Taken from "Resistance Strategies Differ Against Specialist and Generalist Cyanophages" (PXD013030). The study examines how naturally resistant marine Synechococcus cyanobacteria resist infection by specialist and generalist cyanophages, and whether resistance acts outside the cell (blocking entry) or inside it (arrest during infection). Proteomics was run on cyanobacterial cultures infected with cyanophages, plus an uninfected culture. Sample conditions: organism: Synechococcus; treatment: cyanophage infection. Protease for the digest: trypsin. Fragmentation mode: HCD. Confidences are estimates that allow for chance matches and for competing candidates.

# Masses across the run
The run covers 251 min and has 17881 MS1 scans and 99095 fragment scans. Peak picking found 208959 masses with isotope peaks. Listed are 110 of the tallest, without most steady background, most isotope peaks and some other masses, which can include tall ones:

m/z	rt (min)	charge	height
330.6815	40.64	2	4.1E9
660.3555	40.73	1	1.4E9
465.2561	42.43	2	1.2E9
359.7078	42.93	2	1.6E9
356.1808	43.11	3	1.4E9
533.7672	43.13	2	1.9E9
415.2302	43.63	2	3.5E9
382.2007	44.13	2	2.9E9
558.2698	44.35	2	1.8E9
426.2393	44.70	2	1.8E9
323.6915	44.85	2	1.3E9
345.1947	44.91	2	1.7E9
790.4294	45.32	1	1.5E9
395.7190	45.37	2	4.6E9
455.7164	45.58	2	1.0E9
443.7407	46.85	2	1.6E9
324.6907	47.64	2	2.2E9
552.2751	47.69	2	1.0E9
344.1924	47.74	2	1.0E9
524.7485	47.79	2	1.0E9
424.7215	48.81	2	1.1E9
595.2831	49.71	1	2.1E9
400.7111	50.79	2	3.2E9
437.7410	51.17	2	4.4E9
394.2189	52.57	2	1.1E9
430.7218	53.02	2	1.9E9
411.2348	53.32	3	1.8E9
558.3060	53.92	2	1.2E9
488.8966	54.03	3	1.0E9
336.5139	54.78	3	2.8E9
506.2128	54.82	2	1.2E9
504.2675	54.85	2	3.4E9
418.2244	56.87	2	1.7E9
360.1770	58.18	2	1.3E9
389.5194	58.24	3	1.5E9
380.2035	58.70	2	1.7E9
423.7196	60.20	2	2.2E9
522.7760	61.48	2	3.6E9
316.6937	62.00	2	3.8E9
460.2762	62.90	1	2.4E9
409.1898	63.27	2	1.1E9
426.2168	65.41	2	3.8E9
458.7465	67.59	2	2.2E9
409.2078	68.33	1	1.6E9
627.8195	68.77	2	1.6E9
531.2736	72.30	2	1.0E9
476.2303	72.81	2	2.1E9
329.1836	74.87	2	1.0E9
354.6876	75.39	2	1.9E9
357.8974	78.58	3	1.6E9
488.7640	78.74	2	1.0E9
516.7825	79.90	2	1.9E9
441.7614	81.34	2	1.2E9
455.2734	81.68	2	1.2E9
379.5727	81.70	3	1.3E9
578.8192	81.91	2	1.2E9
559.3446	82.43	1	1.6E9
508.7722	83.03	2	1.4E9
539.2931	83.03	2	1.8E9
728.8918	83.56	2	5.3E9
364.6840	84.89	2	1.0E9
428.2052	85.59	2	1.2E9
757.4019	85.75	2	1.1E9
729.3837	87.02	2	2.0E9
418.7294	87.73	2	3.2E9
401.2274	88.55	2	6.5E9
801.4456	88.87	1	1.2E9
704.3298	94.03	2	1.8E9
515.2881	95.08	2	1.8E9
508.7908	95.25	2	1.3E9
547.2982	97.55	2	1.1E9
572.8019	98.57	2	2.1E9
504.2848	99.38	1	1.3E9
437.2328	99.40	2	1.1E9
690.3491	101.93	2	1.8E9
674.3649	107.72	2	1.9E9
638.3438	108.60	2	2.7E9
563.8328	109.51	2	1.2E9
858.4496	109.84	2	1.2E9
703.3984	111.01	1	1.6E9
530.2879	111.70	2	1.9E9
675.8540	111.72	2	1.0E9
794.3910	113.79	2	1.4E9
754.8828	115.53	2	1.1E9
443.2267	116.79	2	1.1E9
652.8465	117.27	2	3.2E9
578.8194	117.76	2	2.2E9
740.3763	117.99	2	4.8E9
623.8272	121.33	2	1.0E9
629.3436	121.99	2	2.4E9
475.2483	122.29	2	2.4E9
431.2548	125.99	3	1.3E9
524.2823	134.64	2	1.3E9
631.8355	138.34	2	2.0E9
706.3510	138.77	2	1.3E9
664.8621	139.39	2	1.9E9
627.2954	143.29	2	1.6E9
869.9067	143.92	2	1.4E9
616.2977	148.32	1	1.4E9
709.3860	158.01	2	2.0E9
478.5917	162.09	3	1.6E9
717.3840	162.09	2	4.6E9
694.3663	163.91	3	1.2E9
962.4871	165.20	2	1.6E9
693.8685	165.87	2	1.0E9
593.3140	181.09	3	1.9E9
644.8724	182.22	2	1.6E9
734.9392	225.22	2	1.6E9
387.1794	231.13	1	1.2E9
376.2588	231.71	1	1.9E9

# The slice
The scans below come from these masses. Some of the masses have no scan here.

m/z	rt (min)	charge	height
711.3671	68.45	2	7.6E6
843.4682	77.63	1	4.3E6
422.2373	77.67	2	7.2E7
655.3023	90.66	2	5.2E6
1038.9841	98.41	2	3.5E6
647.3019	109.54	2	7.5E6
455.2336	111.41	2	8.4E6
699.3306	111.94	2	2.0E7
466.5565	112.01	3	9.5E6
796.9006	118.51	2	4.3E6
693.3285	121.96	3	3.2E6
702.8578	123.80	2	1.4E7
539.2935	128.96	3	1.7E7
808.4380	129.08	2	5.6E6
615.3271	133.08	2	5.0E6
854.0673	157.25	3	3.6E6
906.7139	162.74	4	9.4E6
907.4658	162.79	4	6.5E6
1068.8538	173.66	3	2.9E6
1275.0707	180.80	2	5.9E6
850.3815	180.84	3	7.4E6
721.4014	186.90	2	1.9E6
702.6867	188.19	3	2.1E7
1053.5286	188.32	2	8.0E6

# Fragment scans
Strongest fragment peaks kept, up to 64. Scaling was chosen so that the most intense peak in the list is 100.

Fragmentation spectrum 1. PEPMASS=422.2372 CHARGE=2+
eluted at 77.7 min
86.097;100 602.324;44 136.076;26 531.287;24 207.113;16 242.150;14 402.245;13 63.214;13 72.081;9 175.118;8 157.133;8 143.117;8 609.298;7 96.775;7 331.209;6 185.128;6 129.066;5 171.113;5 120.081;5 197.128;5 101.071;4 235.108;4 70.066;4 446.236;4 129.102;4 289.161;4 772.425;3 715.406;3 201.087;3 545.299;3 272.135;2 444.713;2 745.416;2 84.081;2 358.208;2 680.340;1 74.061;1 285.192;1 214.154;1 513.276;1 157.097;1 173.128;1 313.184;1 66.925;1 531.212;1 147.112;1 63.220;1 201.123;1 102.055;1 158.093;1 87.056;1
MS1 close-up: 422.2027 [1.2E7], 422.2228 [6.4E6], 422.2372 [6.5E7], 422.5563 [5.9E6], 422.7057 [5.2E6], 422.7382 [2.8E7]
Peak identities:
y1+	175.118
y2+	289.161
y3+	402.245
y4+	531.287
y5+	602.324
y6+	715.406
y6++	358.208
y7+	772.425
b2+	129.066
b3+	242.150
b4+	313.184
y1-NH3+	158.093
y2-NH3+	272.135
y4-H2O+	513.276
a2+	101.071
a3+	214.154
a4+	285.192
int GL-CO	143.117
int LA-CO	157.133
int GL	171.113
int LA	185.128
int AE	201.087
Imm-L/I	86.097
Imm-N	87.056
Imm-E	102.055
Possible sequences:
#1 AGLAEINR (99%)

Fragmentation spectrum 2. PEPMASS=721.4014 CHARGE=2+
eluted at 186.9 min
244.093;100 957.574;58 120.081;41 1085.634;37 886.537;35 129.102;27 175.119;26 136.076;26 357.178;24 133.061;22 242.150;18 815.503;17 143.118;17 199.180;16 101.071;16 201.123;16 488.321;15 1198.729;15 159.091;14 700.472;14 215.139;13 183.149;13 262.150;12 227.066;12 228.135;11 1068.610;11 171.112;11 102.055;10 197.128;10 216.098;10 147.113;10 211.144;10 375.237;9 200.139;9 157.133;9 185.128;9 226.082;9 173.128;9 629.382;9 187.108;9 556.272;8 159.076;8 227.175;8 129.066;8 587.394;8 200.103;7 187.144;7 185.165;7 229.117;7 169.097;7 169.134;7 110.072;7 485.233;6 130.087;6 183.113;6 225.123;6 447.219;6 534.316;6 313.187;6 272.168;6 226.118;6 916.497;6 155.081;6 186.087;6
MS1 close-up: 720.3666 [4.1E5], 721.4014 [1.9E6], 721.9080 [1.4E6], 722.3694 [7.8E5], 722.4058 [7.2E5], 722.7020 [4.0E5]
Peak identities:
y1+	175.119
y2+	262.150
y3+	375.237
y4+	488.321
y5+	587.394
y6+	700.472
y7+	815.503
y8+	886.537
y9+	957.574
y10+	1085.634
y11+	1198.729
b2+	244.093
b3+	357.178
b4+	485.233
b5+	556.272
y10-NH3+	1068.610
y10-H2O++	534.316
b2-H2O+	226.082
b2-NH3+	227.066
a2+	216.098
int LS-CO	173.128
int LS-H2O	183.113
int LL-CO	199.180
int QA	200.103
int LS	201.123
int LL	227.175
int DL	229.117
int QL	242.150
int LQA	313.187
Imm-Q	101.071
Possible sequences:
#1 DQLQAADLVLLSR (99%)

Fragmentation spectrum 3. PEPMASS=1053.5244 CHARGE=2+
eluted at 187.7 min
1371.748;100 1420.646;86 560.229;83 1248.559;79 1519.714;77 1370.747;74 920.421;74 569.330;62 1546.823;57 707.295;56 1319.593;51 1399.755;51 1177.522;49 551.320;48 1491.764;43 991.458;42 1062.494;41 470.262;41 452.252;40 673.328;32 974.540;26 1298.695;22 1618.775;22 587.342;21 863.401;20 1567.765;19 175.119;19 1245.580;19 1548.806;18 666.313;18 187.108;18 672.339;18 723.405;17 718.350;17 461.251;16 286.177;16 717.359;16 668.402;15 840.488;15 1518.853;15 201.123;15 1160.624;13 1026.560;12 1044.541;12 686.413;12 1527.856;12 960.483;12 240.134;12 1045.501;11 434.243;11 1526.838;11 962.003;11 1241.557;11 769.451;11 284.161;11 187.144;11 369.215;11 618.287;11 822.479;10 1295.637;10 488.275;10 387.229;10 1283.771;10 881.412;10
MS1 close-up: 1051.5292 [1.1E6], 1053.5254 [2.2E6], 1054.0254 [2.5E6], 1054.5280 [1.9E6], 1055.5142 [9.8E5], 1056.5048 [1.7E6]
Peak identities:
y5+	560.229
y6+	707.295
y7+	863.401
y8+	920.421
y9+	991.458
y10+	1062.494
y11+	1177.522
y12+	1248.559
y13+	1319.593
y14+	1420.646
y15+	1519.714
y16+	1618.775
y19++	960.483
b2+	187.108
b3+	286.177
b5+	488.275
b6+	587.342
b7+	686.413
b15+	1399.755
b16+	1546.823
b4-H2O+	369.215
b5-H2O+	470.262
b6-H2O+	569.330
b7-H2O+	668.402
b8-H2O+	769.451
b9-H2O+	840.488
int VT	201.123
Possible sequences:
#1 SVVTTVVTAADAAGRFPSQND (99%)

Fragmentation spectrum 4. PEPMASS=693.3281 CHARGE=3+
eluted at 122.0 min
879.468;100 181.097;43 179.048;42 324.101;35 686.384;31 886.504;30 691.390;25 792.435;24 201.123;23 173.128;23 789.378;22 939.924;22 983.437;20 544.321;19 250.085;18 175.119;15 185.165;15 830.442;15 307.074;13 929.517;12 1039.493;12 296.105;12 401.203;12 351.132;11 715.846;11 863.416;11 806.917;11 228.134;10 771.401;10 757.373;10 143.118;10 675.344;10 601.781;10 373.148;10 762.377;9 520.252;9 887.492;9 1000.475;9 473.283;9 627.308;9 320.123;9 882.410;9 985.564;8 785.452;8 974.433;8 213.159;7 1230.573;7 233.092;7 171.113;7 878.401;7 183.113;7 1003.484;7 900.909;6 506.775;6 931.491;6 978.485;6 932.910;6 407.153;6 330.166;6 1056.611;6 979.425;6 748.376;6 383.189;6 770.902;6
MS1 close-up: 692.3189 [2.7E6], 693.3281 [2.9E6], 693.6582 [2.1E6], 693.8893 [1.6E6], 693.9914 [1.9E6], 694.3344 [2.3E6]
Peak identities:
y1+	175.119
y4+	473.283
y5+	544.321
y6+	691.390
y7+	792.435
y8+	879.468
y9+	1039.493
y9++	520.252
y10++	601.781
y16-NH3++	900.909
Possible sequences:
#1 AWTSEARAYC(cam)STFANLAR picked at isotope +3 (90%)

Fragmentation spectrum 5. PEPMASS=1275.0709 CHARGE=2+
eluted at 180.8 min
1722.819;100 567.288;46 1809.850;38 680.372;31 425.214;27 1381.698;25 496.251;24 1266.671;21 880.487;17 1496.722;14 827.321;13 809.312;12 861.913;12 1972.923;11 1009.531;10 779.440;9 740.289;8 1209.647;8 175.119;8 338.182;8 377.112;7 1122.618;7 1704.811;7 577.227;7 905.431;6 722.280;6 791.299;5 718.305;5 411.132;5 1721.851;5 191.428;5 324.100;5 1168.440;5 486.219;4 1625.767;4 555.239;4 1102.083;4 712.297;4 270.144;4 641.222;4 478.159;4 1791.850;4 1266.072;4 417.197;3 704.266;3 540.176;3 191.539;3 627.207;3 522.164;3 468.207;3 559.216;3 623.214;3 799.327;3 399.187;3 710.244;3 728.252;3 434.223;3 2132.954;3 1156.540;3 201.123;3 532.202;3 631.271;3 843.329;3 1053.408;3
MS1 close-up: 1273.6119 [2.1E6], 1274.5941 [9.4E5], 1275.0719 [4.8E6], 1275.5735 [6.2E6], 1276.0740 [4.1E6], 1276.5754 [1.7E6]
Peak identities:
y1+	175.119
y2+	338.182
y3+	425.214
y4+	496.251
y5+	567.288
y6+	680.372
y7+	779.440
y8+	880.487
y9+	1009.531
y10+	1122.618
y11+	1209.647
y12+	1266.671
y13+	1381.698
y14+	1496.722
y15+	1625.767
y16+	1722.819
y16++	861.913
y17+	1809.850
y17++	905.431
y18+	1972.923
y19+	2132.954
b2+	201.123
b4+	417.197
b5+	577.227
b6+	740.289
b7+	827.321
b9+	1053.408
b10+	1168.440
y16-H2O+	1704.811
y17-H2O+	1791.850
b3-H2O+	270.144
b4-H2O+	399.187
b5-H2O+	559.216
b6-H2O+	722.280
b7-H2O+	809.312
a6+	712.297
a7+	799.327
parent-H2O++	1266.072
int C(cam)Y	324.100
int SEC(cam)	377.112
int C(cam)YS	411.132
int TSEC(cam)	478.159
int SEC(cam)Y	540.176
Possible sequences:
#1 VTSEC(cam)YSPEDN(deam)GSLETVIAASYR (99%)

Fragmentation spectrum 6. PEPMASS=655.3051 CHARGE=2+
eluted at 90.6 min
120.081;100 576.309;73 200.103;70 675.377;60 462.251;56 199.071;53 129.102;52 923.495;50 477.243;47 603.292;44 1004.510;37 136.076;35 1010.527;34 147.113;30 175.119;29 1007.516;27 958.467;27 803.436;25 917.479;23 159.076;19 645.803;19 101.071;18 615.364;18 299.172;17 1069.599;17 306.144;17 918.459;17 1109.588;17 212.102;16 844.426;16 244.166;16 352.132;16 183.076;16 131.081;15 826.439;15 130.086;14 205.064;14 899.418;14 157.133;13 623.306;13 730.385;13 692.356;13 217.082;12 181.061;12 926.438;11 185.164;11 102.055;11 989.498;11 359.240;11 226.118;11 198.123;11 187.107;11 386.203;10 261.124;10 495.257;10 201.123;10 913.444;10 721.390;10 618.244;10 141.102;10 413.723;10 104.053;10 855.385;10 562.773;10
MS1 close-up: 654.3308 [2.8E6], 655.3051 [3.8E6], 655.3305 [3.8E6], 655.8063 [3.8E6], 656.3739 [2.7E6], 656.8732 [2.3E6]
Peak identities:
y1+	175.119
y3+	359.240
y7+	730.385
y8+	844.426
y9+	958.467
b2+	205.064
b3+	352.132
parent-CH4SO++	623.306
Imm-Q	101.071
Imm-M	104.053
Imm-F	120.081
Possible sequences:
#1 M(ox)GFNNDGAQALR (90%)

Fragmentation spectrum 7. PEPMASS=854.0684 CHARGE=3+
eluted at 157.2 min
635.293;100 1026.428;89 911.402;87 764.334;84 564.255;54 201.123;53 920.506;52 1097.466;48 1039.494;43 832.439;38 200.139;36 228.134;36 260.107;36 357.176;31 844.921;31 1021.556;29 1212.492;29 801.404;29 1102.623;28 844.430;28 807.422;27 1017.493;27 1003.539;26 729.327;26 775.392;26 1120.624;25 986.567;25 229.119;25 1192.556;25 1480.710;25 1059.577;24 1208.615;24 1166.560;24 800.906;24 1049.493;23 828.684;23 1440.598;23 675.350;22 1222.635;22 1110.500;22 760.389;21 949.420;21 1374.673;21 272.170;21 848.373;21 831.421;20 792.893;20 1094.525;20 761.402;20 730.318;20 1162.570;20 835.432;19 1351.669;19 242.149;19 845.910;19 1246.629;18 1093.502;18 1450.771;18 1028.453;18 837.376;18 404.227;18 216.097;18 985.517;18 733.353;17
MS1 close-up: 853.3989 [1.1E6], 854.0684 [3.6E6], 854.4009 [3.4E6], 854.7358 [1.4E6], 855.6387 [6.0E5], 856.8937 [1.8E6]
Peak identities:
y3+	404.227
y4+	564.255
y5+	635.293
y6+	764.334
y7+	911.402
y8+	1026.428
y9+	1097.466
y10+	1212.492
y12+	1440.598
y19++	1094.525
b3+	260.107
b8+	807.422
b9+	920.506
b10+	1021.556
b11+	1120.624
b10-H2O+	1003.539
b11-H2O+	1102.623
int TV	201.123
Possible sequences:
#1 GMALPHTVITVNNDADFEAC(cam)QTR (99%)

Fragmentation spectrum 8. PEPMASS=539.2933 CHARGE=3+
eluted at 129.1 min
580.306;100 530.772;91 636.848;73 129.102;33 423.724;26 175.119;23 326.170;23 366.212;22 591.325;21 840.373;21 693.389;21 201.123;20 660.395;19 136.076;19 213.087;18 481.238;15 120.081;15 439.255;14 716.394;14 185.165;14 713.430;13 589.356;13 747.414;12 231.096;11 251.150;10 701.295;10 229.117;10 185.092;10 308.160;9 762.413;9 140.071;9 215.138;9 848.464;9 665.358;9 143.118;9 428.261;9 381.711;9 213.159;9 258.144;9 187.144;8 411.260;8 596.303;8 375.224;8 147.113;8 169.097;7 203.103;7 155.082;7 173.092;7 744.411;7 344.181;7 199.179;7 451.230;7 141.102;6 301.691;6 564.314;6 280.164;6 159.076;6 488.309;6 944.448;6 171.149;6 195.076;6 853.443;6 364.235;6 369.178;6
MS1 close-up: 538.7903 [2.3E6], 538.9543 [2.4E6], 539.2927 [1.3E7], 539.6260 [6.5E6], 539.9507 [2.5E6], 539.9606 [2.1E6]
Peak identities:
y1+	175.119
y5++	301.691
y6++	366.212
y7++	423.724
y8++	481.238
y9++	530.772
y10++	580.306
y11++	636.848
y12++	693.389
b2+	231.096
b3+	344.181
y8-NH3+	944.448
b2-H2O+	213.087
b3-H2O+	326.170
b4-H2O+	439.255
a2+	203.103
int AS	159.076
int LV-CO	185.165
int TI-CO	187.144
int SI	201.123
int LV	213.159
int TI	215.138
int ASIR	428.261
Possible sequences:
#1 ETILVVDDEASIRR (99%)

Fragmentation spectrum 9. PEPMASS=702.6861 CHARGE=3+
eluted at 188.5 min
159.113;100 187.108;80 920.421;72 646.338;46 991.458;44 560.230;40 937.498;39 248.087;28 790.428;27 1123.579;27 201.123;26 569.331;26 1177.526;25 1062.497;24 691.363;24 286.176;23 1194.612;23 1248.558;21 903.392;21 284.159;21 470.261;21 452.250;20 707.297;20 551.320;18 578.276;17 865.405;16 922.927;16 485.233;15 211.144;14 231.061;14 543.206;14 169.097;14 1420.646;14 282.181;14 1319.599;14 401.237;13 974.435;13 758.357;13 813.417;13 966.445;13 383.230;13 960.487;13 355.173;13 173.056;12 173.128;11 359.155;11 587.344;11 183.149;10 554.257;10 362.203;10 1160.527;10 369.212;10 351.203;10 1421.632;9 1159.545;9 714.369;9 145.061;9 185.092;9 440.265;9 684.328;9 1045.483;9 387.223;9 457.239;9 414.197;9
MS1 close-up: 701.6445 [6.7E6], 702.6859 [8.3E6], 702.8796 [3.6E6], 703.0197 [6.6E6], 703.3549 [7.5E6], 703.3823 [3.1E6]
The same neutral mass as scan 3, at another charge. The peaks in common include scan 3's y6+, y8+, y9+, y10+, y11+, y12+, y13+ and y14+.
Peak identities:
y2+	248.087
y5+	560.230
y6+	707.297
y8+	920.421
y9+	991.458
y10+	1062.497
y11+	1177.526
y12+	1248.558
y13+	1319.599
y14+	1420.646
b2+	187.108
b3+	286.176
b4+	387.223
b6+	587.344
y2-NH3+	231.061
y5-NH3+	543.206
y8-NH3+	903.392
y9-NH3+	974.435
b2-H2O+	169.097
b4-H2O+	369.212
b5-H2O+	470.261
b6-H2O+	569.331
a2+	159.113
int VT-CO	173.128
int PS	185.092
int VT	201.123
int TAAD	359.155
int VVTT	401.237
Possible sequences:
#1 SVVTTVVTAADAAGRFPSQND (99%)

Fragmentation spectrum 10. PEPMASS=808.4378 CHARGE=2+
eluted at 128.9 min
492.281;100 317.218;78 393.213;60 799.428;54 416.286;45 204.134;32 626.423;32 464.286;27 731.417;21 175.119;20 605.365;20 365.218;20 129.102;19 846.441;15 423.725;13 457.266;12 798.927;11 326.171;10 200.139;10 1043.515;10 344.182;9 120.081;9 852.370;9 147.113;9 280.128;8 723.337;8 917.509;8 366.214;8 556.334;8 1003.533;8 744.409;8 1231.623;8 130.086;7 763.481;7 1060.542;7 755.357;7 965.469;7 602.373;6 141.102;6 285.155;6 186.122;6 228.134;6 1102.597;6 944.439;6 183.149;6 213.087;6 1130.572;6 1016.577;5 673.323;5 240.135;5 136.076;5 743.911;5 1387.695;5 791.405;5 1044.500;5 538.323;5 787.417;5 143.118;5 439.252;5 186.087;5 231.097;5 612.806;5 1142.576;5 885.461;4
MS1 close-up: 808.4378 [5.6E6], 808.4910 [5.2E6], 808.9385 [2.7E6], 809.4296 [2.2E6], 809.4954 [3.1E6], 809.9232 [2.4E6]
Same neutral mass as scan 8, at another charge and at about the same time. The peaks in common include scan 8's b2+, b3+, y1+ and y7++.
Peak identities:
y1+	175.119
y5+	602.373
y6+	731.417
y7+	846.441
y7++	423.725
y9+	1060.542
y13++	743.911
b2+	231.097
b3+	344.182
b4+	457.266
b5+	556.334
b8+	885.461
y8-NH3+	944.439
y9-NH3+	1043.515
y10-NH3+	1142.576
b2-H2O+	213.087
b3-H2O+	326.171
b4-H2O+	439.252
b5-H2O+	538.323
parent-H2O++	799.428
y13++ 13C	744.409
Possible sequences:
#1 ETILVVDDEASIRR (99%)

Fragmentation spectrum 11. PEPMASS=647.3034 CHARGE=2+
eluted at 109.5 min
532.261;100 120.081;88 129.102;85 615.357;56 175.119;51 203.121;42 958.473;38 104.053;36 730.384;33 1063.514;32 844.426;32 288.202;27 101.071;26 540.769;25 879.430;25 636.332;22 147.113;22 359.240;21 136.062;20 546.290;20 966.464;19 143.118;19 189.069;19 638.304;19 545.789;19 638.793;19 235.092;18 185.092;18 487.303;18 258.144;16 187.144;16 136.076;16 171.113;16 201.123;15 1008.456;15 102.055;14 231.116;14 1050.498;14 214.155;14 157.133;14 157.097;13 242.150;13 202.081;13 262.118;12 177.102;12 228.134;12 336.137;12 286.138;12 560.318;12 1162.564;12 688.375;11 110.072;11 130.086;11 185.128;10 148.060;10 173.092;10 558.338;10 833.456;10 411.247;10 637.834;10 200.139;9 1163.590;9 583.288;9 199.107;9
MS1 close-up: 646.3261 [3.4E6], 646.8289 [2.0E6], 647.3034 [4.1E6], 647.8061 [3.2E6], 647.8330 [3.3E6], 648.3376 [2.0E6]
Against scan 6, the neutral mass is about 16.00 Da lighter. Recurring here: that scan's y1+, y3+, y7+, y8+ and y9+. Shifted by that mass: that scan's b3+ to 336.137.
Peak identities:
y1+	175.119
y2+	288.202
y3+	359.240
y4+	487.303
y5+	558.338
y6+	615.357
y7+	730.384
y8+	844.426
y9+	958.473
y11+	1162.564
b2+	189.069
b3+	336.137
parent-H2O++	638.304
parent-NH3++	638.793
Imm-Q	101.071
Imm-M	104.053
Imm-F	120.081
Possible sequences:
#1 MGFNNDGAQALR (99%)

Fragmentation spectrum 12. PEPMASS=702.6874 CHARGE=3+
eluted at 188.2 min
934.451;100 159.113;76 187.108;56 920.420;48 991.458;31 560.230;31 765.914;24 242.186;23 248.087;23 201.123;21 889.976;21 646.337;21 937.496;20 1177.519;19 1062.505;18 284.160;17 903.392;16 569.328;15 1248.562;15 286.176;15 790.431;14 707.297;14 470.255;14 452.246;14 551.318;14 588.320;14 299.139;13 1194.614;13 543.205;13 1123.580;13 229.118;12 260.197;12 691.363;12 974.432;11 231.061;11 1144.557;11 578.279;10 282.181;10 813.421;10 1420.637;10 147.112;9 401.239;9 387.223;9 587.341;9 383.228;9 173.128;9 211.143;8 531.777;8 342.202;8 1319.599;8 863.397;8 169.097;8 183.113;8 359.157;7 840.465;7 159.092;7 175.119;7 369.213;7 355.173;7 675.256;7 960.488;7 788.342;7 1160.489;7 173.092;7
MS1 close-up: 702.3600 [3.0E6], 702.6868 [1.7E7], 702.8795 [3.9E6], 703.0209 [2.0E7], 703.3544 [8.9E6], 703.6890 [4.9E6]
Same precursor as scan 9 and at about the same time. Shared peaks include scan 9's y6+, y8+, y9+, y10+, y11+, y12+, y13+ and y14+.
Peak identities:
y2+	248.087
y5+	560.230
y6+	707.297
y7+	863.397
y8+	920.420
y9+	991.458
y10+	1062.505
y11+	1177.519
y12+	1248.562
y13+	1319.599
y14+	1420.637
y19++	960.488
b2+	187.108
b3+	286.176
b4+	387.223
b6+	587.341
y2-NH3+	231.061
y5-NH3+	543.205
y8-NH3+	903.392
y9-NH3+	974.432
y11-NH3+	1160.489
b2-H2O+	169.097
b4-H2O+	369.213
b5-H2O+	470.255
b6-H2O+	569.328
a2+	159.113
int TA	173.092
int VT-CO	173.128
int VT-H2O	183.113
int VT	201.123
int TAAD	359.157
int VVTT	401.239
Possible sequences:
#1 SVVTTVVTAADAAGRFPSQND (99%)

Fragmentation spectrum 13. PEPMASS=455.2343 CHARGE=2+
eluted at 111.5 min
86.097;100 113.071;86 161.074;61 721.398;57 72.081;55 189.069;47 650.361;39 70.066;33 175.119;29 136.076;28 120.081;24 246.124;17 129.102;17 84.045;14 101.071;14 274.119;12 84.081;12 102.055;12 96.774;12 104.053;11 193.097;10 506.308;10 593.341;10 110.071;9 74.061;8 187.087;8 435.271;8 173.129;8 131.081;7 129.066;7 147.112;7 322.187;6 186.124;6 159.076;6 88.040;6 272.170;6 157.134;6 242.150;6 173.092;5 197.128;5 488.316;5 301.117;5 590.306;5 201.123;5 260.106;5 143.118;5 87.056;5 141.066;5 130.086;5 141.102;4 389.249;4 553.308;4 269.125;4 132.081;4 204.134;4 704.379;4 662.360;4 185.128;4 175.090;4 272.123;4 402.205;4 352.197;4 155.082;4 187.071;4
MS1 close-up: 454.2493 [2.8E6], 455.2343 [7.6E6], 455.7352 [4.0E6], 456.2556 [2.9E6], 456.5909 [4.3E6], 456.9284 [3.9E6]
Peak identities:
y1+	175.119
y2+	322.187
y3+	435.271
y4+	506.308
y5+	593.341
y6+	650.361
y7+	721.398
b2+	189.069
b3+	260.106
y7-H2O++	352.197
a2+	161.074
int AG-CO	101.071
int AG	129.066
int SA-CO	131.081
int SA-H2O	141.066
int AI-CO	157.134
int SA	159.076
int AI	185.128
Imm-L/I	86.097
Imm-M	104.053
Imm-F	120.081
Possible sequences:
#1 GMAGSAIFR (99%)

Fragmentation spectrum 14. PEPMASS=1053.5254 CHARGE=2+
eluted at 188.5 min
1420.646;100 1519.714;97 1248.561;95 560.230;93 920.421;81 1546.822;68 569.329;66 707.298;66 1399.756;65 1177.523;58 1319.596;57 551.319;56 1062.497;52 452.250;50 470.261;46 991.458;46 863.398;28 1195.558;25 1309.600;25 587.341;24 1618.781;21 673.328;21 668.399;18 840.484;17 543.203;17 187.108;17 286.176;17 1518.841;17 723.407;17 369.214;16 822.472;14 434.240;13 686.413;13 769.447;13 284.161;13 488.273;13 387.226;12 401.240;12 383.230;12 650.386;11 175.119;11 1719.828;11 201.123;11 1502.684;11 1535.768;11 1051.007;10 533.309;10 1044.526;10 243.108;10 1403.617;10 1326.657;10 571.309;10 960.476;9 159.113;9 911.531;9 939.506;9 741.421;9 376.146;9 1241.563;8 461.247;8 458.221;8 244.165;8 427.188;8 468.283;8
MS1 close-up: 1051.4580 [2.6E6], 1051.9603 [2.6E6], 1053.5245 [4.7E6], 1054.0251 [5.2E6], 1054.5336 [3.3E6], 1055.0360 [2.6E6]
The same neutral mass as scan 9, at another charge and at about the same time. The peaks in common include scan 9's y6+, y8+, y9+, y10+, y11+, y12+, y13+ and y14+.
Peak identities:
y3+	376.146
y5+	560.230
y6+	707.298
y7+	863.398
y8+	920.421
y9+	991.458
y10+	1062.497
y11+	1177.523
y12+	1248.561
y13+	1319.596
y14+	1420.646
y15+	1519.714
y16+	1618.781
y17+	1719.828
y19++	960.476
b2+	187.108
b3+	286.176
b4+	387.226
b5+	488.273
b6+	587.341
b7+	686.413
b15+	1399.756
b16+	1546.822
y5-NH3+	543.203
y14-NH3+	1403.617
y15-NH3+	1502.684
b4-H2O+	369.214
b5-H2O+	470.261
b6-H2O+	569.329
b7-H2O+	668.399
b8-H2O+	769.447
b9-H2O+	840.484
a2+	159.113
parent-H2O++	1044.526
int VT	201.123
int QN	243.108
int VVTT	401.240
Possible sequences:
#1 SVVTTVVTAADAAGRFPSQND (99%)

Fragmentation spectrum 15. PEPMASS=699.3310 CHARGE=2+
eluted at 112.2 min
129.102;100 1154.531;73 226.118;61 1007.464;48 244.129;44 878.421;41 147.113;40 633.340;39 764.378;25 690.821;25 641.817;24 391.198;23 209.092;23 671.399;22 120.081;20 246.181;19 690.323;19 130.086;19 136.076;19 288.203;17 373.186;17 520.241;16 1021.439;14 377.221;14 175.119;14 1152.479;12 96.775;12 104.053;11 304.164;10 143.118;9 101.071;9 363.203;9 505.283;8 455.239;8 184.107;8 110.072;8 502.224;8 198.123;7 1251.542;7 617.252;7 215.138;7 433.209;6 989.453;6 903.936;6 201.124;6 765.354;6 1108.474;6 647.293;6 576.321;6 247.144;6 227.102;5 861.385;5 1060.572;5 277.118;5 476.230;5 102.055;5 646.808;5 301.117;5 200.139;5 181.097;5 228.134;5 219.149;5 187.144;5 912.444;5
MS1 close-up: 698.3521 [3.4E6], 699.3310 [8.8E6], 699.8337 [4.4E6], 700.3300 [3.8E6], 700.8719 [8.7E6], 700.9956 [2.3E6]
Peak identities:
y1+	147.113
y2+	246.181
y3+	377.221
y4+	505.283
y5+	576.321
y6+	633.340
y7+	764.378
y8+	878.421
y9+	1007.464
y10+	1154.531
y11++	641.817
b2+	244.129
b3+	391.198
b4+	520.241
b9+	1021.439
b10+	1152.479
b11+	1251.542
y1-H2O+	129.102
y1-NH3+	130.086
y9-H2O+	989.453
b2-H2O+	226.118
b2-NH3+	227.102
b3-H2O+	373.186
b4-H2O+	502.224
b5-NH3+	617.252
a3+	363.203
parent-H2O++	690.323
parent-NH3++	690.821
int FE	277.118
Imm-Q	101.071
Imm-E	102.055
Imm-M	104.053
Imm-F	120.081
Possible sequences:
#1 DKFENMGAQMVK (99%)

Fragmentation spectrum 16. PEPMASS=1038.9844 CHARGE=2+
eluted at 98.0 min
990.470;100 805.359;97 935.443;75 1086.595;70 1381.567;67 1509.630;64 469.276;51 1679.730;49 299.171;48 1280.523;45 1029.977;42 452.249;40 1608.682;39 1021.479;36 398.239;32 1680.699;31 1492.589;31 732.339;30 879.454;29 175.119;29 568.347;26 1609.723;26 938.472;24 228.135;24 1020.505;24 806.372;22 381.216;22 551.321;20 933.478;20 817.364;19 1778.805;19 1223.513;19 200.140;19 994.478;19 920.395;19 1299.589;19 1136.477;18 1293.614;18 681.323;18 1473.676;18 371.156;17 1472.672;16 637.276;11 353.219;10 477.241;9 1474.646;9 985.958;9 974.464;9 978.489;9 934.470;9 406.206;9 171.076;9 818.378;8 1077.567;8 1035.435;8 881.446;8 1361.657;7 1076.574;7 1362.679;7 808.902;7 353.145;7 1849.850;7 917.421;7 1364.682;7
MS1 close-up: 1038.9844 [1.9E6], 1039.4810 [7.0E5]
Peak identities:
y1+	175.119
y4+	406.206
y5+	477.241
y6+	637.276
y8+	805.359
y9+	920.395
y10+	1035.435
y11+	1136.477
y12+	1223.513
y13+	1280.523
y14+	1381.567
y15+	1509.630
y16+	1608.682
y17+	1679.730
y18+	1778.805
y19+	1849.850
b2+	228.135
b3+	299.171
b4+	398.239
b5+	469.276
b6+	568.347
y15-NH3+	1492.589
b4-NH3+	381.216
b5-NH3+	452.249
b6-NH3+	551.321
a2+	200.140
parent-H2O++	1029.977
Possible sequences:
#1 QVAVAVQTGSTDDPAC(cam)AGSSR (99%)

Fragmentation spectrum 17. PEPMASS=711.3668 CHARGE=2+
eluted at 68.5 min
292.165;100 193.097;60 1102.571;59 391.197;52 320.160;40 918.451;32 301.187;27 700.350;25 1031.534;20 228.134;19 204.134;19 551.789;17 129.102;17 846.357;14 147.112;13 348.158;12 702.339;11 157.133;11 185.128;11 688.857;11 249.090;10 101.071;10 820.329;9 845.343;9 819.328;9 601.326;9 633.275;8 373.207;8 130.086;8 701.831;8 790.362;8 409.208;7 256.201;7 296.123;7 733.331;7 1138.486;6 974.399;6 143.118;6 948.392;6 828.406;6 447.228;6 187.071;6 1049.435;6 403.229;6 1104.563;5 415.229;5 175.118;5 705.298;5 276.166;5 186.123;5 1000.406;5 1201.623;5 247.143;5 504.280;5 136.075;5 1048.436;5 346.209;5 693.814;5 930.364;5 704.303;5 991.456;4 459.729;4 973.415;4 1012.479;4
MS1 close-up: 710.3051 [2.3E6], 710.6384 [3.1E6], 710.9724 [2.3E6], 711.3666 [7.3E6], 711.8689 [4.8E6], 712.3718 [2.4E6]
Peak identities: no ion series assigned
Possible sequences: none found

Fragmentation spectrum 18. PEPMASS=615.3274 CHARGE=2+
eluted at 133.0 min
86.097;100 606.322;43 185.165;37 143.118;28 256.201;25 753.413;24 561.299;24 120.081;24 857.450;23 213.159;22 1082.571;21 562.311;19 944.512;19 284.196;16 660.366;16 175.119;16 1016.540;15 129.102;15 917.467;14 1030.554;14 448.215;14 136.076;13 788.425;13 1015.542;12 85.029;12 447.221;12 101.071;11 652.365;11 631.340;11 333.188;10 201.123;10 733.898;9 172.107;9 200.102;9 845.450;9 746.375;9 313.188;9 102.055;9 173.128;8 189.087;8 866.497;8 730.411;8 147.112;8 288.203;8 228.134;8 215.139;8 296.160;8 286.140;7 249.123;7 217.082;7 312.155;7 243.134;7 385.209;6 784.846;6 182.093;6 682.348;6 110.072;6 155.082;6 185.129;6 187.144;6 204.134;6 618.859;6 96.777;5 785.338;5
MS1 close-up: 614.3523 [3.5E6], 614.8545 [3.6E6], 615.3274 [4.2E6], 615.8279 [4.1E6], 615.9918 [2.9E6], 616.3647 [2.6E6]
Peak identities:
y1+	175.119
y3+	333.188
y4+	448.215
y5+	561.299
y6+	660.366
y7+	788.425
y8+	917.467
y9+	1030.554
b2+	200.102
b3+	313.188
b2-H2O+	182.093
b3-NH3+	296.160
a1+	101.071
a2+	172.107
parent-H2O++	606.322
Imm-L/I	86.097
Imm-E	102.055
Possible sequences:
#1 QALEQVLDASR (99%)

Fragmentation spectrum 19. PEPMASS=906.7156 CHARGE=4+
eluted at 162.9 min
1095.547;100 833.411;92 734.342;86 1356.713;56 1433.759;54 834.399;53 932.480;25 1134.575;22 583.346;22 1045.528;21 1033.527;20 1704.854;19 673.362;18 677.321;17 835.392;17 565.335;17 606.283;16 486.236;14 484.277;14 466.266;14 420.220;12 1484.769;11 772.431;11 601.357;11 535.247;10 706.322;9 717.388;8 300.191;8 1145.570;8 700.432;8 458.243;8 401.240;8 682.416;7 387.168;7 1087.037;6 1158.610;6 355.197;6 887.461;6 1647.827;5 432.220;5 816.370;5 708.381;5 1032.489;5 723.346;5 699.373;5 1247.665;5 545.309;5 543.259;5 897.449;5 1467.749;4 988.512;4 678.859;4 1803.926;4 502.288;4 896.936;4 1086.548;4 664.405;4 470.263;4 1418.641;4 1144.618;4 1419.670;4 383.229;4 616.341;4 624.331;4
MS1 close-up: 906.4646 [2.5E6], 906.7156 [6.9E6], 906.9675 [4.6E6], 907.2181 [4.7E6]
Peak identities:
y3+	432.220
y4+	545.309
y5+	616.341
y6+	673.362
y7+	772.431
y8+	887.461
y9+	988.512
y10+	1045.528
y11+	1158.610
y13+	1356.713
y13++	678.859
y14+	1484.769
y15+	1647.827
y16+	1704.854
y17+	1803.926
b14++	708.381
y14-NH3+	1467.749
b5-NH3+	486.236
b14-H2O++	699.373
int PSAV	355.197
int PTLGT	470.263
Possible sequences:
#1 FVQAGSEVSALLGRM(ox)PSAVGYQPTLGTDVGALQER picked at isotope +3 (80%)
#2 FVQAGSEVSALLGRMP(ox)SAVGYQPTLGTDVGALQER picked at isotope +3 (5%)

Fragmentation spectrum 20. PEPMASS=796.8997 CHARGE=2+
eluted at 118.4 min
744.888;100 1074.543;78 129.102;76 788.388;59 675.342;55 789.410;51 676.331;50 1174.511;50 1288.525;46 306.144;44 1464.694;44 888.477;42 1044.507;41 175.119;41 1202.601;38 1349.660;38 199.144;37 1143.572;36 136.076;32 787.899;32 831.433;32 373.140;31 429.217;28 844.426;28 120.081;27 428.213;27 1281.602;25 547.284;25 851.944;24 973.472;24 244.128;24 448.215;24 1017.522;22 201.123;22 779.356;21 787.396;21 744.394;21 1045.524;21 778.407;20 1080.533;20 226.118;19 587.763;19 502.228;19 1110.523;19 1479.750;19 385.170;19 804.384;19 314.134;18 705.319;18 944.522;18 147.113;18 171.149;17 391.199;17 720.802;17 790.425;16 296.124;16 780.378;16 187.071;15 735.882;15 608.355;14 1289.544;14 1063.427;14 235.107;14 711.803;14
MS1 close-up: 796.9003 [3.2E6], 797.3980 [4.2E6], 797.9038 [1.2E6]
Peak identities:
y1+	175.119
y4+	448.215
y5+	547.284
y6+	676.331
y7+	789.410
y8+	888.477
y9+	1017.522
y10+	1074.543
y11+	1202.601
y12+	1349.660
y12++	675.342
y13+	1464.694
b2+	244.128
b3+	391.199
b6+	705.319
b7+	804.384
b2-H2O+	226.118
b4-NH3+	502.228
parent-H2O++	787.899
parent-NH3++	788.388
Imm-F	120.081
Possible sequences:
#1 KDFQGEVIEVSGER (99%)

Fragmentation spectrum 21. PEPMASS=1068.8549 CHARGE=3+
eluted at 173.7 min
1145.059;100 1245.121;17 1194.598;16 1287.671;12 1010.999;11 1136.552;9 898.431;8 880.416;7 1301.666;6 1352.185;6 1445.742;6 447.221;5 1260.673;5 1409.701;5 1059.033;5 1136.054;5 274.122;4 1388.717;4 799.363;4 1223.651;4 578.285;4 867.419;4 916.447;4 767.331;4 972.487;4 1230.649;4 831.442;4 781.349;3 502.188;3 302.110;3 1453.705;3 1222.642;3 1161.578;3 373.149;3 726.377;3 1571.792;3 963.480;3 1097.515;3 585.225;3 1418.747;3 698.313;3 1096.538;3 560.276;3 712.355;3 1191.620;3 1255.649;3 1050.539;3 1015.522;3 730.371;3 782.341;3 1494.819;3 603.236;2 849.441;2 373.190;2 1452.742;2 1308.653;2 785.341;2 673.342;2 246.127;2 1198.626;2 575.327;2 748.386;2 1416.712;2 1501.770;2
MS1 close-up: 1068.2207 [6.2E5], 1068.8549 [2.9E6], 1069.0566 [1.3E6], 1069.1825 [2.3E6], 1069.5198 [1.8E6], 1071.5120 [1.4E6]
Peak identities:
y5+	575.327
y10+	1161.578
y11+	1308.653
y12+	1409.701
y18++	1010.999
y20++	1096.538
y21++	1145.059
y22++	1194.598
y23++	1245.121
y24++	1301.666
y25++	1352.185
y26++	1416.712
b2+	302.110
b3+	373.149
b4+	502.188
b5+	603.236
b8+	916.447
y19-H2O++	1059.033
y21-H2O++	1136.054
y21-NH3++	1136.552
b5-H2O+	585.225
b6-H2O+	698.313
b7-H2O+	799.363
b8-H2O+	898.431
a2+	274.122
Possible sequences:
#1 WDAETLTVPGNPEGTQVTFSEQEINTGRK (90%)

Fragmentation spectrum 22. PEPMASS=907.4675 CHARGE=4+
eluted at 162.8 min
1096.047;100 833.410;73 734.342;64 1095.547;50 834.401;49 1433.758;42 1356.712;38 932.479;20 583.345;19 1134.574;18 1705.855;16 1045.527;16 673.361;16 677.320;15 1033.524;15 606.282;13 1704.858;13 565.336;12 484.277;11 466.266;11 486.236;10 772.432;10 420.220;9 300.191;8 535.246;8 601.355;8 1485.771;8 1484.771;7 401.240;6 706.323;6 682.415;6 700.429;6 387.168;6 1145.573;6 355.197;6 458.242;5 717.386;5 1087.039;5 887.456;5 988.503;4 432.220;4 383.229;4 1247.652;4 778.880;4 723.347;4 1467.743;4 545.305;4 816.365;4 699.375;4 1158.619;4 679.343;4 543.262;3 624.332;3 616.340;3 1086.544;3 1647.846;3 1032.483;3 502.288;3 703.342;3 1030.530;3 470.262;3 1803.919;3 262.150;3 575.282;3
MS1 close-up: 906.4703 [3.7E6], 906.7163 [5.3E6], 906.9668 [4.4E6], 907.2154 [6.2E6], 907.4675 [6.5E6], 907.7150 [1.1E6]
Peak identities:
y3+	432.220
y4+	545.305
y5+	616.340
y6+	673.361
y7+	772.432
y8+	887.456
y9+	988.503
y10+	1045.527
y11+	1158.619
y13+	1356.712
y14+	1484.771
y15+	1647.846
y16+	1704.858
y17+	1803.919
y21++	1095.547
y14-NH3+	1467.743
y21-H2O++	1086.544
y21-NH3++	1087.039
b5-NH3+	486.236
int PSAV	355.197
int MPSA	387.168
int PTLGT	470.262
int PSAVGY	575.282
y21++ 13C	1096.047
y14+ 13C	1485.771
y16+ 13C	1705.855
Possible sequences:
#1 FVQAGSEVSALLGRMPSAVGYQPTLGTDVGALQER plus a sodium ion in place of a proton (+21.982 Da), site not determined (40%)

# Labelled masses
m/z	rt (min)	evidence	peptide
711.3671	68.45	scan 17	no label
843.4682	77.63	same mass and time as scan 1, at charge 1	AGLAEINR
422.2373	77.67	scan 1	AGLAEINR
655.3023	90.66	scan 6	M(ox)GFNNDGAQALR
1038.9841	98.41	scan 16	QVAVAVQTGSTDDPAC(cam)AGSSR
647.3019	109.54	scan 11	MGFNNDGAQALR
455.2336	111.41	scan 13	GMAGSAIFR
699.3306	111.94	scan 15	DKFENMGAQMVK
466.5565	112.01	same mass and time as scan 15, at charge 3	DKFENMGAQMVK
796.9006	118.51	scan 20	KDFQGEVIEVSGER
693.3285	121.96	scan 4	AWTSEARAYC(cam)STFANLAR picked at isotope +3
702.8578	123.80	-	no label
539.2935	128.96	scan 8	ETILVVDDEASIRR
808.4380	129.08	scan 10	ETILVVDDEASIRR
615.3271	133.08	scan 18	QALEQVLDASR
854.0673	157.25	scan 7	GMALPHTVITVNNDADFEAC(cam)QTR
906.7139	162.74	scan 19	FVQAGSEVSALLGRM(ox)PSAVGYQPTLGTDVGALQER picked at isotope +3 (site uncertain)
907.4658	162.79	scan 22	FVQAGSEVSALLGRMPSAVGYQPTLGTDVGALQER + a sodium ion in place of a proton (+21.982 Da) (site open) (only a guess)
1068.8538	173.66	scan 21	WDAETLTVPGNPEGTQVTFSEQEINTGRK
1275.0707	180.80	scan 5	VTSEC(cam)YSPEDN(deam)GSLETVIAASYR
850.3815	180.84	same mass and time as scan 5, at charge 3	VTSEC(cam)YSPEDN(deam)GSLETVIAASYR
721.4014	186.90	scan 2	DQLQAADLVLLSR
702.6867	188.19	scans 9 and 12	SVVTTVVTAADAAGRFPSQND
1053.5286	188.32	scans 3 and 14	SVVTTVVTAADAAGRFPSQND